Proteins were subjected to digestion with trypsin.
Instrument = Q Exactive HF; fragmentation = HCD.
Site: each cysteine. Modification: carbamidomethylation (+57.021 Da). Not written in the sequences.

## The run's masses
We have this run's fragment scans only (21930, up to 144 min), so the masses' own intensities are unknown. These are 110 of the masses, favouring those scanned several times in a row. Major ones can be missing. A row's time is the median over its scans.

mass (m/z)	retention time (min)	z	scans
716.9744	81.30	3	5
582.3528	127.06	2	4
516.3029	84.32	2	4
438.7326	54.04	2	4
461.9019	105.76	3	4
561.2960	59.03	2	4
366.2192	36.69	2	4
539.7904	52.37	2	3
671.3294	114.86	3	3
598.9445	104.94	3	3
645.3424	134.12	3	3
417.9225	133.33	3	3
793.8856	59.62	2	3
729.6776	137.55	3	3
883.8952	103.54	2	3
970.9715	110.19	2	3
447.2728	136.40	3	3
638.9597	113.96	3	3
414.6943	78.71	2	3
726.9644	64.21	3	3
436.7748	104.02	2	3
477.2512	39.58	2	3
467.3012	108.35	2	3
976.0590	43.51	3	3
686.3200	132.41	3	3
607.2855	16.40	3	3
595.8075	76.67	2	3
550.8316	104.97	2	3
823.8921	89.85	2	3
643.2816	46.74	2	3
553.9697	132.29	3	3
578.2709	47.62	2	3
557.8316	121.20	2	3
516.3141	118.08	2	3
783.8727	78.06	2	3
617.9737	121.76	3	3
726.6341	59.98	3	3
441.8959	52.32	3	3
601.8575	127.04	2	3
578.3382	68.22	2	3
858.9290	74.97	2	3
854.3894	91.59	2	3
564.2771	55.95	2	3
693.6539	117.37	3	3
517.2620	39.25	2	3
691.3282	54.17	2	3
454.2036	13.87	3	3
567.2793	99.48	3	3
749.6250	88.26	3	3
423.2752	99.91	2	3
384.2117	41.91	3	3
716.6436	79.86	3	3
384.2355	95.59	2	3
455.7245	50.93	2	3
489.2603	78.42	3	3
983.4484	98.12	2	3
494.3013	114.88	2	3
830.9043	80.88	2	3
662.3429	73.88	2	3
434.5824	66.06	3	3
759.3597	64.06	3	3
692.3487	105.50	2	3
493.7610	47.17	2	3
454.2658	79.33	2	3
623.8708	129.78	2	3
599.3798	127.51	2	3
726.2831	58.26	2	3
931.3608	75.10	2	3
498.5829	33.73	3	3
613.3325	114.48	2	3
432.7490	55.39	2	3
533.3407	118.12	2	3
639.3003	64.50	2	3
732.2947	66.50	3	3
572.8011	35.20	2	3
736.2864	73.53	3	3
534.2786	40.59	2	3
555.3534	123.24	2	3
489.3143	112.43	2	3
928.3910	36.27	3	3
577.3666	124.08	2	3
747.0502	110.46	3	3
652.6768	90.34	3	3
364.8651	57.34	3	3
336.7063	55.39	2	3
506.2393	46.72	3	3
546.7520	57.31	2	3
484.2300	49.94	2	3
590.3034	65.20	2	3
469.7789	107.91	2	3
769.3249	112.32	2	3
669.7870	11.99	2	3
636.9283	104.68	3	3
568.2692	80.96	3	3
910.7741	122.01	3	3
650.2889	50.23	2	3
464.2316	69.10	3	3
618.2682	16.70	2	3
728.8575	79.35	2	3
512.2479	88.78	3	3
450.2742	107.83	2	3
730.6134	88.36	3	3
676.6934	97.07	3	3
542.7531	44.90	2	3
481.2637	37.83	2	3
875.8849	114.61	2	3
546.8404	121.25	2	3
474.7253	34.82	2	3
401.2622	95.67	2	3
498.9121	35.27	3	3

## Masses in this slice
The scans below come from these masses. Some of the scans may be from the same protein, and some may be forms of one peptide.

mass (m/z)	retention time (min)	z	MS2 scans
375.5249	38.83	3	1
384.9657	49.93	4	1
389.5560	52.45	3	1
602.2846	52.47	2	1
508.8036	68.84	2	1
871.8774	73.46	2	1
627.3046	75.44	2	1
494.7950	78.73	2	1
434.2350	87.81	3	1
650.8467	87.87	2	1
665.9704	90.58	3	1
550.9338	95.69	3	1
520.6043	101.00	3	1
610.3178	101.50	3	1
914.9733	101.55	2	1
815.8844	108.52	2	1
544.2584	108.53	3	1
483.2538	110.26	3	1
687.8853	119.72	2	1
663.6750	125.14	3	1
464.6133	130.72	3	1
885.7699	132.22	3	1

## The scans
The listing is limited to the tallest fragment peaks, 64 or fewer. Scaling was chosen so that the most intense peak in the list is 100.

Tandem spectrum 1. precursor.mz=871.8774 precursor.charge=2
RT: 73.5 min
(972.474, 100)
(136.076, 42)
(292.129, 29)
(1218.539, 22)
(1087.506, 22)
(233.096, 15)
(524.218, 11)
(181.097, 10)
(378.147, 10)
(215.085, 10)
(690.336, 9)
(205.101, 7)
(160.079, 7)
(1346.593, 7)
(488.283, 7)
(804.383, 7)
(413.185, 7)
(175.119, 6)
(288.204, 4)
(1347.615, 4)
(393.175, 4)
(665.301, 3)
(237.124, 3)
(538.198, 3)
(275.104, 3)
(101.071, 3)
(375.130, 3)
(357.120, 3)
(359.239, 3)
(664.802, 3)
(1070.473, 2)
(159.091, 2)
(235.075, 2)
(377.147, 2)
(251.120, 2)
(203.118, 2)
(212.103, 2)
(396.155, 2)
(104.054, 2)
Top candidate: MTYQMDPANSDEALR as its M+1 isotope (confidence 0.99)
Peaks accounted for: 101.071 immonium Q, 104.054 immonium M, 136.076 immonium Y, 175.119 y1, 205.101 a2, 215.085 b2-H2O, 233.096 b2, 288.204 y2, 292.129 int. YQ, 359.239 y3, 375.130 int. QMD, 378.147 b3-H2O, 393.175 int. TYQ, 396.155 b3, 488.283 y4, 524.218 b4, 538.198 int. YQMD, 664.802 y12-H2O(2+), 665.301 y12-H2O(2+)+i, 690.336 y6, 804.383 y7, 972.474 y9, 1070.473 y10-NH3, 1087.506 y10, 1218.539 y11, 1346.593 y12

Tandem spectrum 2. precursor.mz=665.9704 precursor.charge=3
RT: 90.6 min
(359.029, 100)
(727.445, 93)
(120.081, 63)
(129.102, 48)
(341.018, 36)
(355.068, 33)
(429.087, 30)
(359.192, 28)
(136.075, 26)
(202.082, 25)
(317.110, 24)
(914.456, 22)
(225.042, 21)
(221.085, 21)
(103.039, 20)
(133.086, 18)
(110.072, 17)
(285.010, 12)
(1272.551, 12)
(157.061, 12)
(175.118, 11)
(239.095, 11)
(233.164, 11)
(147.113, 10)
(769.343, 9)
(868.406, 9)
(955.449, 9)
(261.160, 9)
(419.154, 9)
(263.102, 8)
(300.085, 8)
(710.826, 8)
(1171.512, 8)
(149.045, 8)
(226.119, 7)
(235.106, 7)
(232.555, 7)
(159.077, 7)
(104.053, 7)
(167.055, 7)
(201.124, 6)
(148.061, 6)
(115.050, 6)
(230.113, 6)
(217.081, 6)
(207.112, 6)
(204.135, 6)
Top candidate: SNDFLFTSESVSEGHPDK (confidence 0.99)
Peaks accounted for: 110.072 immonium H, 120.081 immonium F, 129.102 y1-H2O, 147.113 y1, 202.082 b2, 300.085 b3-NH3, 317.110 b3, 359.192 y3, 769.343 y7, 868.406 y8, 955.449 y9, 1171.512 y11, 1272.551 y12

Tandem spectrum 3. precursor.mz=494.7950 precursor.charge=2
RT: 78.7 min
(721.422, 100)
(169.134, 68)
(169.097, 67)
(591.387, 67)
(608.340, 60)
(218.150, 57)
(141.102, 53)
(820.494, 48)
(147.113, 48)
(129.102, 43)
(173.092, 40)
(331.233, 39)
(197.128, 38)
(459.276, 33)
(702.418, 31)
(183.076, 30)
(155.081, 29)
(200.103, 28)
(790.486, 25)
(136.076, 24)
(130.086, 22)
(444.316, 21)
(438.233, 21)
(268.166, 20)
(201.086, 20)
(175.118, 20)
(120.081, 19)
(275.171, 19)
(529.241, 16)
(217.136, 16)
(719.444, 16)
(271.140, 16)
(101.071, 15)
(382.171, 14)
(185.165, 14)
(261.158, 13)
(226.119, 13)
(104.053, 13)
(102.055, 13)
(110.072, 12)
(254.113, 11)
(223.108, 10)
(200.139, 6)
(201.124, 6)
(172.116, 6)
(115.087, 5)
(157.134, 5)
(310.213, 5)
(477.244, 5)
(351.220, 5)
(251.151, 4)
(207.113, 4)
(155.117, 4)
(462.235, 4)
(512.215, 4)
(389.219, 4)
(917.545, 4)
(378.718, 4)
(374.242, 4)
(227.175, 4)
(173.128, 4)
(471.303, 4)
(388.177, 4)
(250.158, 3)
Top candidate: APVLGLYGAK (confidence 0.99)
Peaks accounted for: 129.102 y1-H2O, 130.086 y1-NH3, 136.076 immonium Y, 141.102 a2, 147.113 y1, 169.097 b2, 169.134 int. PV-CO, 197.128 int. PV, 200.139 y2-H2O, 201.124 y2-NH3, 218.150 y2, 250.158 b3-H2O, 268.166 b3, 275.171 y3, 310.213 int. PVL, 438.233 y4, 459.276 y9(2+), 608.340 y6, 721.422 y7, 820.494 y8, 917.545 y9

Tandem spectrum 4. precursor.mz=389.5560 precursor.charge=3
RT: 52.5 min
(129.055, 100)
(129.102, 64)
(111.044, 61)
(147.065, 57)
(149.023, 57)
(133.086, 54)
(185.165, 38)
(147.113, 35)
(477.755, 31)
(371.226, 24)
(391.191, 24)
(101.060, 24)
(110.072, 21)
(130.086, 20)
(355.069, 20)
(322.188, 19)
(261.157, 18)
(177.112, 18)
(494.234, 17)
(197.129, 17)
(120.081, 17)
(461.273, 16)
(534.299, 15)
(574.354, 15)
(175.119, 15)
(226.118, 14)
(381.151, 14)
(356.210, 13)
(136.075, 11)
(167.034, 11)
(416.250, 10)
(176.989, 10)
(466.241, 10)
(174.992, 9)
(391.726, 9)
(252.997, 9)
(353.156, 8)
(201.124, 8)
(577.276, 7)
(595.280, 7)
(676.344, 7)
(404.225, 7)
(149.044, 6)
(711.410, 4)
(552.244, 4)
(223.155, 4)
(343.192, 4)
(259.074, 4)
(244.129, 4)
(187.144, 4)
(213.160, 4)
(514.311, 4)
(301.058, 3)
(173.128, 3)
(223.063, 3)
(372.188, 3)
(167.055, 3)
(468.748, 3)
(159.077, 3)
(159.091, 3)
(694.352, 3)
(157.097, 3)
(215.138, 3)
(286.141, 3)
Top candidate: VLGDAHITVNK (confidence 0.99)
Peaks accounted for: 110.072 immonium H, 129.102 y1-H2O, 130.086 y1-NH3, 147.113 y1, 185.165 a2, 213.160 b2, 244.129 y2-NH3, 261.157 y2, 286.141 int. LGD, 322.188 int. AHI, 343.192 y3-NH3, 356.210 y6(2+), 381.151 int. GDAH, 391.726 y7(2+), 404.225 b8(2+), 461.273 y4, 468.748 y9-H2O(2+), 477.755 y9(2+), 534.299 y10(2+), 574.354 y5, 711.410 y6

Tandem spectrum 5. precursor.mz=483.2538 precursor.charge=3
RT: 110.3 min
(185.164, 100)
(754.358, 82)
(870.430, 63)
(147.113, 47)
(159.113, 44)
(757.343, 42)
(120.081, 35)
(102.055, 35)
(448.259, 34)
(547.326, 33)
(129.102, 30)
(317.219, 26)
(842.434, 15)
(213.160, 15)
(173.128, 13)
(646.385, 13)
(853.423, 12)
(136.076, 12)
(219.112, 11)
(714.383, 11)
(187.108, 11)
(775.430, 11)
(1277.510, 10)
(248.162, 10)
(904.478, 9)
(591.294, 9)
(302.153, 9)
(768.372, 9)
Top candidate: AGNTSLEEVVMAVK (confidence 0.99)
Peaks accounted for: 102.055 immonium E, 129.102 y1-H2O, 147.113 y1, 159.113 y3(2+), 302.153 int. VMA, 317.219 y3, 448.259 y4, 547.326 y5, 646.385 y6, 775.430 y7, 904.478 y8

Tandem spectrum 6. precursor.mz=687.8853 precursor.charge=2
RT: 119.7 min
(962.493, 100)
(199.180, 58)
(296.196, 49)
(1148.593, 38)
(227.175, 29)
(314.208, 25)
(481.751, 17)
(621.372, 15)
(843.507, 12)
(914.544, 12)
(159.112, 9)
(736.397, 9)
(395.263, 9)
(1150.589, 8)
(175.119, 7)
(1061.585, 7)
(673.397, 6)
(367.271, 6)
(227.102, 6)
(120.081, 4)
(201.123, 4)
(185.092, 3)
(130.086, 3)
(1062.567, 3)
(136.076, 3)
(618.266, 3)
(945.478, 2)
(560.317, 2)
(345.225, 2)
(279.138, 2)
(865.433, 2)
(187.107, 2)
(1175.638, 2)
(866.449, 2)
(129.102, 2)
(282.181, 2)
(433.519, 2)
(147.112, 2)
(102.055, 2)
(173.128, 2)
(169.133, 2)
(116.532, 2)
Top candidate: LISVPEDYLLGR (confidence 0.99)
Peaks accounted for: 102.055 immonium E, 136.076 immonium Y, 159.112 int. SV-CO, 173.128 int. IS-CO, 175.119 y1, 187.107 int. SV, 199.180 a2, 201.123 int. IS, 227.102 int. PE, 227.175 b2, 296.196 b3-H2O, 314.208 b3, 345.225 y3, 395.263 b4-H2O, 481.751 y8(2+), 621.372 y5, 736.397 y6, 865.433 y7, 962.493 y8, 1148.593 y10

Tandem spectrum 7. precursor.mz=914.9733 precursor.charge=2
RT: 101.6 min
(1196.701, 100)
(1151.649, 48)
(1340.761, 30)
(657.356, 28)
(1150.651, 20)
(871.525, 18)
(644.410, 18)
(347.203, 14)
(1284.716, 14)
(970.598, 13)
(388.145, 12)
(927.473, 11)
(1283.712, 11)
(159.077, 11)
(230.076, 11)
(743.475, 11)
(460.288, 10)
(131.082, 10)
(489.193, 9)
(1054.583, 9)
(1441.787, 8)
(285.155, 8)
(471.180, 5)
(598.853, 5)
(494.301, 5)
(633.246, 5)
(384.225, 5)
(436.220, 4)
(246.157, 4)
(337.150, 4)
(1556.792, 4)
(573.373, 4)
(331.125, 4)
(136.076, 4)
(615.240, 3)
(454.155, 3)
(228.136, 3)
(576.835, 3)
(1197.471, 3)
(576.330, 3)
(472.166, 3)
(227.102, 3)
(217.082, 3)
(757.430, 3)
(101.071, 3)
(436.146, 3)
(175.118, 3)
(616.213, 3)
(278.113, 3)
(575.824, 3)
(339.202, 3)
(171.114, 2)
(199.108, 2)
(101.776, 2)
Top candidate: GTNDTGSPEVQVALLTAR (confidence 0.99)
Peaks accounted for: 101.071 immonium Q, 131.082 a2, 159.077 b2, 171.114 int. VA, 175.118 y1, 199.108 int. PE-CO, 217.082 int. DT, 227.102 int. PE, 228.136 int. VQ, 230.076 int. ND, 246.157 y2, 331.125 int. TND, 347.203 y3, 388.145 b4, 460.288 y4, 471.180 b5-H2O, 472.166 b5-NH3, 489.193 b5, 573.373 y5, 598.853 y11(2+), 615.240 b7-H2O, 616.213 b7-NH3, 633.246 b7, 644.410 y6, 743.475 y7, 871.525 y8, 970.598 y9, 1196.701 y11, 1283.712 y12, 1284.716 y12+i, 1340.761 y13, 1441.787 y14

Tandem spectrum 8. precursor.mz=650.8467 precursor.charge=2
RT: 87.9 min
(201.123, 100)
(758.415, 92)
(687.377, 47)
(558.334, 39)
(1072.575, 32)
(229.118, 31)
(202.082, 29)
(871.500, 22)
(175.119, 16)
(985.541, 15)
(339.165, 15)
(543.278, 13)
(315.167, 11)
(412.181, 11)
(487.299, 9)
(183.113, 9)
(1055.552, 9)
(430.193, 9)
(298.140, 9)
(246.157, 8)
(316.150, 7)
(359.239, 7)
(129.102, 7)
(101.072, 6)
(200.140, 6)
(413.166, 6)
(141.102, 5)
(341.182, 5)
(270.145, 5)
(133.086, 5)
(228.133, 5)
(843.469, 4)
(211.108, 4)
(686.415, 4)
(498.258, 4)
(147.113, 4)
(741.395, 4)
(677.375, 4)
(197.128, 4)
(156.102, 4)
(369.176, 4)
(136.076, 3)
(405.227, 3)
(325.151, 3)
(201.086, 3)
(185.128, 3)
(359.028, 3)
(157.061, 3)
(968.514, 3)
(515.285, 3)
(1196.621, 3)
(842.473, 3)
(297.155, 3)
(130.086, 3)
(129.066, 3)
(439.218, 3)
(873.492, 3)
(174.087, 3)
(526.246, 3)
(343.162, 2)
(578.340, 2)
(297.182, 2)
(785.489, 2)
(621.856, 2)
Top candidate: DISNLAEAQLAR (confidence 0.99)
Peaks accounted for: 101.072 immonium Q, 174.087 int. SN-CO, 175.119 y1, 185.128 int. LA, 200.140 int. NL-CO, 201.086 int. AE, 201.123 a2, 202.082 int. SN, 211.108 b2-H2O, 228.133 int. NL, 229.118 b2, 246.157 y2, 297.155 int. ISN-H2O, 298.140 b3-H2O, 315.167 int. ISN, 316.150 b3, 359.239 y3, 412.181 b4-H2O, 413.166 b4-NH3, 430.193 b4, 487.299 y4, 515.285 a5, 526.246 b5-NH3, 543.278 b5, 558.334 y5, 687.377 y6, 741.395 y7-NH3, 758.415 y7, 871.500 y8, 968.514 y9-NH3, 985.541 y9, 1072.575 y10

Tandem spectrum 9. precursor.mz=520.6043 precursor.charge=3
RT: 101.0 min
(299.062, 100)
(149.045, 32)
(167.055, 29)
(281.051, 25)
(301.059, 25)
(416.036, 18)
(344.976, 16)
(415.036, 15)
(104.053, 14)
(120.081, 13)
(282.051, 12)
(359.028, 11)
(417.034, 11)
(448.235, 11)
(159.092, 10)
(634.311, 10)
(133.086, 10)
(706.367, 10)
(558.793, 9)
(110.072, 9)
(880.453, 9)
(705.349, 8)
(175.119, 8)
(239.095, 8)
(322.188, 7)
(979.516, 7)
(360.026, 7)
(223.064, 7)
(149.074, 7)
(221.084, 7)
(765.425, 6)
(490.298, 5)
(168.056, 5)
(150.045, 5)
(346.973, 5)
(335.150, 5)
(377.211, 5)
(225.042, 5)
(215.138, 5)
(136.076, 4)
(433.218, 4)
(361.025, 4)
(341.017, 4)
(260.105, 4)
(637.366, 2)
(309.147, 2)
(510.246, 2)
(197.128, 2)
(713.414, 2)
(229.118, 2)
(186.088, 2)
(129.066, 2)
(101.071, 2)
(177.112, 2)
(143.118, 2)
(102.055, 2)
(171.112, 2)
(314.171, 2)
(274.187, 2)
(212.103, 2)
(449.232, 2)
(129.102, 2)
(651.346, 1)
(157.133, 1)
Top candidate: MQAIHVDGAFLTTR (confidence 0.99)
Peaks accounted for: 101.071 immonium Q, 104.053 immonium M, 110.072 immonium H, 120.081 immonium F, 175.119 y1, 260.105 b2, 377.211 y3, 490.298 y4, 558.793 y10(2+), 634.311 b12-NH3(2+), 637.366 y5, 706.367 y13-NH3(2+), 765.425 y7, 880.453 y8, 979.516 y9

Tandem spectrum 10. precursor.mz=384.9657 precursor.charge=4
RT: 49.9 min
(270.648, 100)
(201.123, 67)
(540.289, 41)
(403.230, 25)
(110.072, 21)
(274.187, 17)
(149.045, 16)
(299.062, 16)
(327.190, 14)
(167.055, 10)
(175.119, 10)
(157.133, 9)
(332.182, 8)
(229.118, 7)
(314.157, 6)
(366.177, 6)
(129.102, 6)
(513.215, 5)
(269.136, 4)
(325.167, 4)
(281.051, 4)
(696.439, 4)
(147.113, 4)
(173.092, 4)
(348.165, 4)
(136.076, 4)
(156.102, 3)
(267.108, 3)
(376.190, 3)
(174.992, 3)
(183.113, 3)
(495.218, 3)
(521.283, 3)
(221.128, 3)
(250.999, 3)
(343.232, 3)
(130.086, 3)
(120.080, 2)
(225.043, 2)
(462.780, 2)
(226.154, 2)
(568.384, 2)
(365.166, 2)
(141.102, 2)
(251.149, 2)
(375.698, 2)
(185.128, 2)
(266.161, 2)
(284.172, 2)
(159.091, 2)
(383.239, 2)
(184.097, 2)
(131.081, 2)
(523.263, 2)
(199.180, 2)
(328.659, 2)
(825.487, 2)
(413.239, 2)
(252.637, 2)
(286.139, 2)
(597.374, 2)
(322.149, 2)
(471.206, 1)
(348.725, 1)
Top candidate: AIDNDKPSVTIVHK (confidence 0.90)
Peaks accounted for: 110.072 immonium H, 129.102 y1-H2O, 130.086 y1-NH3, 147.113 y1, 157.133 a2, 185.128 b2, 266.161 y2-H2O, 284.172 y2, 348.725 y6(2+), 383.239 y3, 413.239 y11(3+), 597.374 y5, 696.439 y6

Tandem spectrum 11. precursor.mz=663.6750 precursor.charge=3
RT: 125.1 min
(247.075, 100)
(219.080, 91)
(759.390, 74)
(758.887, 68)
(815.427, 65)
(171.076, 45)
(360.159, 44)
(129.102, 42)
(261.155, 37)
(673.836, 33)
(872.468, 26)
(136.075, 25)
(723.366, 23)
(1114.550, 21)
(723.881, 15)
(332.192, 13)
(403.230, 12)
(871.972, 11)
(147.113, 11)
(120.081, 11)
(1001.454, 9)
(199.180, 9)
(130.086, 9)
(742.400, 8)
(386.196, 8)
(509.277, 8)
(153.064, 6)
Top candidate: DMLLAVGDRFEPEIAANK (confidence 0.99)
Peaks accounted for: 120.081 immonium F, 129.102 y1-H2O, 130.086 y1-NH3, 147.113 y1, 219.080 a2, 247.075 b2, 261.155 y2, 332.192 y3, 360.159 b3, 403.230 y4, 673.836 y12(2+), 723.366 y13(2+), 742.400 y7, 758.887 y14(2+), 759.390 y14(2+)+i, 815.427 y15(2+), 871.972 y16(2+)

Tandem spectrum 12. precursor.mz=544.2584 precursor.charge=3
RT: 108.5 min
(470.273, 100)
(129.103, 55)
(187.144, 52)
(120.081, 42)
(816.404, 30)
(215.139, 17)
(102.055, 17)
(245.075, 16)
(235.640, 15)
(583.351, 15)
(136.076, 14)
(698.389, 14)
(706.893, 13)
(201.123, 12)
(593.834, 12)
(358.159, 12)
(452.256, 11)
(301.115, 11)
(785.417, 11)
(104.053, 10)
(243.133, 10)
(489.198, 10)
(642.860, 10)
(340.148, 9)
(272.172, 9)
Top candidate: MDEIDELSDLPTPR (confidence 0.90)
Peaks accounted for: 102.055 immonium E, 104.053 immonium M, 235.640 y4(2+), 272.172 y2, 340.148 int. DEI-H2O, 358.159 int. DEI, 470.273 y4, 489.198 b4, 583.351 y5, 698.389 y6, 785.417 y7

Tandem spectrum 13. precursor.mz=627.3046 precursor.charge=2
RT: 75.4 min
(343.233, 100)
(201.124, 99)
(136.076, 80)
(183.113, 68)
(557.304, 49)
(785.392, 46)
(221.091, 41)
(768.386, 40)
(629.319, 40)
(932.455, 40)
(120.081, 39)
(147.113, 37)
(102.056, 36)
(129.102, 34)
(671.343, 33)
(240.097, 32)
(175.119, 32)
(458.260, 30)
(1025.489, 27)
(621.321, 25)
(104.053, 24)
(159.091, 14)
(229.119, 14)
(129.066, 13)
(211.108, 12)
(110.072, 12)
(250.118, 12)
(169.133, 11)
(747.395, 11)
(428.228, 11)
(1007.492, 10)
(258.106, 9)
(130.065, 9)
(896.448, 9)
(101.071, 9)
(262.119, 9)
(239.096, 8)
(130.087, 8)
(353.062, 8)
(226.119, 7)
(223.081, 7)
Top candidate: EVEQFYDPVK (confidence 0.99)
Peaks accounted for: 101.071 immonium Q, 102.056 a1, 120.081 immonium F, 129.102 y1-H2O, 130.087 y1-NH3, 136.076 immonium Y, 147.113 y1, 201.124 a2, 211.108 b2-H2O, 229.119 b2, 240.097 int. EQ-H2O, 258.106 int. EQ, 343.233 y3, 458.260 y4, 621.321 y5, 768.386 y6, 896.448 y7, 1007.492 y8-H2O, 1025.489 y8

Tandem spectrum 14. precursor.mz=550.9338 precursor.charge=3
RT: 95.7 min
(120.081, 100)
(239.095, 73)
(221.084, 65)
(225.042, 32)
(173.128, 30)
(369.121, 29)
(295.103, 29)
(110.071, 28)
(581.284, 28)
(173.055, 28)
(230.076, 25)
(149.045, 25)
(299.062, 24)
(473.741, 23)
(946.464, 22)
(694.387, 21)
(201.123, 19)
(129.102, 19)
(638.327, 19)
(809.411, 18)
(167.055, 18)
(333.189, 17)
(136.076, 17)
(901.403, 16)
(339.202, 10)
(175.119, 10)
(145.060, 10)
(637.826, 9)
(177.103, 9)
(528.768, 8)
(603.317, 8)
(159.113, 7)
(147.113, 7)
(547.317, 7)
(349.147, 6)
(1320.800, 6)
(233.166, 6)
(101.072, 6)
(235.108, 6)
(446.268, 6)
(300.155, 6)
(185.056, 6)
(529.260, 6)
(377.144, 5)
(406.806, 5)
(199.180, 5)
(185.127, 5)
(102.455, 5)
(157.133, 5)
Top candidate: DGGFISQHDFTIASR (confidence 0.99)
Peaks accounted for: 101.072 immonium Q, 110.071 immonium H, 120.081 immonium F, 145.060 a2, 157.133 int. IA-CO, 173.055 b2, 173.128 int. IS-CO, 175.119 y1, 185.127 int. IA, 201.123 int. IS, 230.076 b3, 333.189 y3, 349.147 a4, 377.144 b4, 446.268 y4, 473.741 y8(2+), 528.768 y9-H2O(2+), 529.260 y9-NH3(2+), 547.317 y5, 581.284 y10(2+), 637.826 y11(2+), 694.387 y6, 809.411 y7, 946.464 y8

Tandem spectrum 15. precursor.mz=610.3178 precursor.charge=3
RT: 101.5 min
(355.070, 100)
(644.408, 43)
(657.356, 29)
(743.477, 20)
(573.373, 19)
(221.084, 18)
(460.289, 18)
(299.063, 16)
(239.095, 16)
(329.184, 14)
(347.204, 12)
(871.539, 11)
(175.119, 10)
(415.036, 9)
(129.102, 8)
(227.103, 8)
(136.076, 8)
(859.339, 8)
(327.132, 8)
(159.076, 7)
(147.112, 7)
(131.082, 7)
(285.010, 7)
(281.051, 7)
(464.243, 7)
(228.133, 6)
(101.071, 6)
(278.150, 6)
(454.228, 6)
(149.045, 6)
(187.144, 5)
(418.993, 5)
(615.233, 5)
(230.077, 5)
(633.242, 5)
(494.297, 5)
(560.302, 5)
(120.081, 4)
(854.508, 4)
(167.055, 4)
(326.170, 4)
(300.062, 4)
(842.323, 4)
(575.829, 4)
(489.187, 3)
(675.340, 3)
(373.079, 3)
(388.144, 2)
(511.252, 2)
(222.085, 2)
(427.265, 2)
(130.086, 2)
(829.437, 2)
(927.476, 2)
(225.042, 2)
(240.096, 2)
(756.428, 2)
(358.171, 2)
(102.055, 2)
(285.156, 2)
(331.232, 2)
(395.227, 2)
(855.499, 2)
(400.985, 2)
Same neutral mass as scan 7, at another charge and at about the same time. The peaks in common include scan 7's b7, y1, y3, y4, y5, y6, y7 and y8.
Top candidate: GTNDTGSPEVQVALLTAR (confidence 0.99)
Peaks accounted for: 101.071 immonium Q, 102.055 immonium E, 131.082 a2, 159.076 b2, 175.119 y1, 326.170 int. PEV, 347.204 y3, 388.144 b4, 427.265 y8-H2O(2+), 454.228 int. PEVQ, 460.289 y4, 489.187 b5, 573.373 y5, 615.233 b7-H2O, 633.242 b7, 644.408 y6, 743.477 y7, 842.323 b9-NH3, 854.508 y8-NH3, 859.339 b9, 871.539 y8

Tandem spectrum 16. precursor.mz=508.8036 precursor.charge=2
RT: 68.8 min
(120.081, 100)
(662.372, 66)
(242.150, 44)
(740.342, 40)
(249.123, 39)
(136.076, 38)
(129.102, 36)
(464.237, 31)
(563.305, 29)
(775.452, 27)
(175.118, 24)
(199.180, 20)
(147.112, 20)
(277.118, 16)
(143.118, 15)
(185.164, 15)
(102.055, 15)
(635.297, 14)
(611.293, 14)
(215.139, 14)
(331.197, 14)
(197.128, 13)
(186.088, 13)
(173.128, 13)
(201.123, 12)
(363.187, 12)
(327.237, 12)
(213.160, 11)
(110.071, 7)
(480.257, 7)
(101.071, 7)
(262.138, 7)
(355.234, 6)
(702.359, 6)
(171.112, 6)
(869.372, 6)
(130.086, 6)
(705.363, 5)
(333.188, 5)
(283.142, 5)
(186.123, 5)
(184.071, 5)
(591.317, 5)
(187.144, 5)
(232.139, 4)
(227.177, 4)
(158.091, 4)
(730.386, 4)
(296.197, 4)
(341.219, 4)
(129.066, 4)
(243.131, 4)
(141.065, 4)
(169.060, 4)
Top candidate: AGLIVVTTDK (confidence 0.99)
Peaks accounted for: 101.071 a2, 129.066 b2, 129.102 y1-H2O, 130.086 y1-NH3, 147.112 y1, 242.150 b3, 262.138 y2, 327.237 a4, 355.234 b4, 363.187 y3, 464.237 y4, 563.305 y5, 662.372 y6, 775.452 y7

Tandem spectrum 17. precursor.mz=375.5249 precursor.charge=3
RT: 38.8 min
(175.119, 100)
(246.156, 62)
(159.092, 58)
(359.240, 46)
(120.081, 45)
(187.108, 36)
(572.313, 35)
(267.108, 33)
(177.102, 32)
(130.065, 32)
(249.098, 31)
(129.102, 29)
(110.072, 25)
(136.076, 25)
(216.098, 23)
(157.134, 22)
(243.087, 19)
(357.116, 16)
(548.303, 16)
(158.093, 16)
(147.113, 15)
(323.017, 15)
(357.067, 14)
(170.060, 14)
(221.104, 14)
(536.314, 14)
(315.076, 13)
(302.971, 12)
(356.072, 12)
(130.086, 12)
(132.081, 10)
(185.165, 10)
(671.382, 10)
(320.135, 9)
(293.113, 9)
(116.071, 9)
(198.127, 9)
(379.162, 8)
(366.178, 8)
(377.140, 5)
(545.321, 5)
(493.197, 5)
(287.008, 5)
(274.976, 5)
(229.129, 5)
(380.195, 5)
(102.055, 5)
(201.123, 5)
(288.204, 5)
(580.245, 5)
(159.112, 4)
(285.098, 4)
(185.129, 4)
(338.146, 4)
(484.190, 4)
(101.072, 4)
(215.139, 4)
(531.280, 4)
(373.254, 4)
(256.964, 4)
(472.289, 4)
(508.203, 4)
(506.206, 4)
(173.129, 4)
Top candidate: EHAQNWIAR (confidence 0.99)
Peaks accounted for: 101.072 immonium Q, 102.055 a1, 110.072 immonium H, 158.093 y1-NH3, 159.092 immonium W, 175.119 y1, 229.129 y2-NH3, 246.156 y2, 249.098 b2-H2O, 267.108 b2, 320.135 b3-H2O, 338.146 b3, 359.240 y3, 545.321 y4, 580.245 b5

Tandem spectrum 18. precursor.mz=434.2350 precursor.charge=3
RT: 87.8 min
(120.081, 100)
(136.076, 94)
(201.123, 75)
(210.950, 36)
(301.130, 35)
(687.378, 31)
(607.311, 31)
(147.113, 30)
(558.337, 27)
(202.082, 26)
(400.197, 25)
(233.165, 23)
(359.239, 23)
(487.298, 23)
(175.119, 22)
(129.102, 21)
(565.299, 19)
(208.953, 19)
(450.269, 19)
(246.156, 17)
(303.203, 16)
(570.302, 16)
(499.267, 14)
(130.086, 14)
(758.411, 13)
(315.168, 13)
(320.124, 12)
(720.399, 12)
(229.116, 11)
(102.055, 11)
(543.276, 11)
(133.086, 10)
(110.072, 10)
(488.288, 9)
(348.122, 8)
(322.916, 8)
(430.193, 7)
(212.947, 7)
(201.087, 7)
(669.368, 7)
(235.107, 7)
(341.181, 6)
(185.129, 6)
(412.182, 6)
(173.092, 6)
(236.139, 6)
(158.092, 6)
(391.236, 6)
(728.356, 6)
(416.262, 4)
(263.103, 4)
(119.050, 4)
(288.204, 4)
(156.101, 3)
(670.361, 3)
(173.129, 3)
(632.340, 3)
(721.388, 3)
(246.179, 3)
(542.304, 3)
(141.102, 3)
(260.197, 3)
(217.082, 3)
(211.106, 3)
Same neutral mass as scan 8, at another charge and at about the same time. Recurring here: scan 8's b5, y1, y2, y3, y4, y5, y6 and y7.
Top candidate: DISNLAEAQLAR (confidence 0.99)
Peaks accounted for: 102.055 immonium E, 158.092 y1-NH3, 175.119 y1, 201.123 a2, 211.106 b2-H2O, 229.116 b2, 246.156 y2, 315.168 int. ISN, 359.239 y3, 412.182 b4-H2O, 430.193 b4, 487.298 y4, 543.276 b5, 558.337 y5, 669.368 y6-H2O, 687.378 y6, 758.411 y7

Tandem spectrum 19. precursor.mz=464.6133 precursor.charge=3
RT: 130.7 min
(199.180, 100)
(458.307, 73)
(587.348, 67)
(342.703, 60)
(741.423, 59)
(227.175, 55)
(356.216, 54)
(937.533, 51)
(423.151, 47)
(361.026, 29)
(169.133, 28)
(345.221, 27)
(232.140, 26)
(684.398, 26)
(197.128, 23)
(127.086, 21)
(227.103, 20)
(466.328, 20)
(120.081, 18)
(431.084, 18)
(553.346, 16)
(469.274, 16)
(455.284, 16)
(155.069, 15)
Top candidate: ILEVPVGPELLGR (confidence 0.99)
Peaks accounted for: 169.133 int. VP-CO, 197.128 int. VP, 199.180 a2, 227.103 int. PE, 227.175 b2, 232.140 y2, 342.703 y6(2+), 345.221 y3, 356.216 b3, 455.284 b4, 458.307 y4, 469.274 y9(2+), 587.348 y5, 684.398 y6, 741.423 y7, 937.533 y9

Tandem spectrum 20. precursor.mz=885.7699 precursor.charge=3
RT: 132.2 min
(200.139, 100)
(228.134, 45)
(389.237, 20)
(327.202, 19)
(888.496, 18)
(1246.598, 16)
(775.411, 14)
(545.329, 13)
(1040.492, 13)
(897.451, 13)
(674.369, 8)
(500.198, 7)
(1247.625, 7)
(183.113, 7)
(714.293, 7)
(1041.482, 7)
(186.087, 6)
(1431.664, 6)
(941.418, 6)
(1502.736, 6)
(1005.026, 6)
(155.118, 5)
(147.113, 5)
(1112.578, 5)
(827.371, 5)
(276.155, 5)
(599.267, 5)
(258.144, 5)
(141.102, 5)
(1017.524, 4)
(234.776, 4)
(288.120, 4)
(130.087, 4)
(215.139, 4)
Top candidate: NIVDPDTGEVLANANDELTEGVLEK (confidence 0.99)
Peaks accounted for: 130.087 y1-NH3, 147.113 y1, 186.087 int. AN, 200.139 a2, 215.139 int. LT, 228.134 b2, 258.144 y2-H2O, 276.155 y2, 288.120 int. TGE, 327.202 b3, 389.237 y3, 500.198 int. PDTGE, 545.329 y5, 599.267 int. PDTGEV, 674.369 y6, 775.411 y7, 888.496 y8, 941.418 b9, 1040.492 b10, 1246.598 y11, 1502.736 y14

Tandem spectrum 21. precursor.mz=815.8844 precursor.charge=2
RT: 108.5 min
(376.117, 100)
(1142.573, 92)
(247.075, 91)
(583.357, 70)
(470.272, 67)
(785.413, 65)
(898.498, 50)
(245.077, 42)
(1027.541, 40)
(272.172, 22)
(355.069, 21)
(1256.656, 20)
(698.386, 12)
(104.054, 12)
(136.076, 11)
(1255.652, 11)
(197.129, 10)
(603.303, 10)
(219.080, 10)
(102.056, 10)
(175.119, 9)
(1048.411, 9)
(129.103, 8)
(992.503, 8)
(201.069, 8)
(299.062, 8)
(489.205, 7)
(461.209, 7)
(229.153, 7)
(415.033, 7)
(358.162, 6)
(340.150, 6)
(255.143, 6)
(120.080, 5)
Same neutral mass as scan 12, at another charge and at about the same time. The peaks in common include that scan's b4, y2, y4, y5, y6 and y7.
Top candidate: MDEIDELSDLPTPR (confidence 0.99)
Peaks accounted for: 102.056 immonium E, 104.054 immonium M, 175.119 y1, 219.080 a2, 245.077 int. DE, 247.075 b2, 255.143 y2-NH3, 272.172 y2, 340.150 int. DEI-H2O, 358.162 int. DEI, 376.117 b3, 461.209 a4, 470.272 y4, 489.205 b4, 583.357 y5, 698.386 y6, 785.413 y7, 898.498 y8, 1027.541 y9, 1048.411 b9, 1142.573 y10, 1255.652 y11

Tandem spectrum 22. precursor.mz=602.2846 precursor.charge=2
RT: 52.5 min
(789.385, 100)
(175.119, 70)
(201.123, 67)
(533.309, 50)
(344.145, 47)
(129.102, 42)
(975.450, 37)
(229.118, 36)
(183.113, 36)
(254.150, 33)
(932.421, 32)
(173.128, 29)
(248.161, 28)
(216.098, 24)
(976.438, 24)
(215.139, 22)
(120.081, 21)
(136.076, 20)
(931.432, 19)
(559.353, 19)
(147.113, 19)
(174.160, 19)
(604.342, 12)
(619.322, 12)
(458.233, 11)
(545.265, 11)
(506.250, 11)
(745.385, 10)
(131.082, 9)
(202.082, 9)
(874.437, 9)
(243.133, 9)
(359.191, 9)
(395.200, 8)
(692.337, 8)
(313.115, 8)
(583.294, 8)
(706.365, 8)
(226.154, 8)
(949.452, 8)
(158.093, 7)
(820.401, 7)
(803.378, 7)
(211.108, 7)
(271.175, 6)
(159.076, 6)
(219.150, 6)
Top candidate: VEDAPFSPADR (confidence 0.99)
Peaks accounted for: 120.081 immonium F, 158.093 y1-NH3, 175.119 y1, 201.123 a2, 211.108 b2-H2O, 229.118 b2, 344.145 b3, 395.200 y7(2+), 458.233 y4, 545.265 y5, 692.337 y6, 789.385 y7, 975.450 y9

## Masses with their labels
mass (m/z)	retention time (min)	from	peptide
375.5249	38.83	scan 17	EHAQNWIAR
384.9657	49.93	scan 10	AIDNDKPSVTIVHK
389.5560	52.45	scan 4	VLGDAHITVNK
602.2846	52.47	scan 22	VEDAPFSPADR
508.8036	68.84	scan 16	AGLIVVTTDK
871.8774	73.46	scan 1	MTYQMDPANSDEALR as its M+1 isotope
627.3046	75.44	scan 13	EVEQFYDPVK
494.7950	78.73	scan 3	APVLGLYGAK
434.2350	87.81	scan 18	DISNLAEAQLAR
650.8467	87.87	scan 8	DISNLAEAQLAR
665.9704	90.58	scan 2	SNDFLFTSESVSEGHPDK
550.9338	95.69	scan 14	DGGFISQHDFTIASR
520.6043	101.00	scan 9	MQAIHVDGAFLTTR
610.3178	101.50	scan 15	GTNDTGSPEVQVALLTAR
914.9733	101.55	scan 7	GTNDTGSPEVQVALLTAR
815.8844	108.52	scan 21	MDEIDELSDLPTPR
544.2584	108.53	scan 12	MDEIDELSDLPTPR
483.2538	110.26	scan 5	AGNTSLEEVVMAVK
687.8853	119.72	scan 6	LISVPEDYLLGR
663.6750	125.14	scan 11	DMLLAVGDRFEPEIAANK
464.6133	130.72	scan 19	ILEVPVGPELLGR
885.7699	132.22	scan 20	NIVDPDTGEVLANANDELTEGVLEK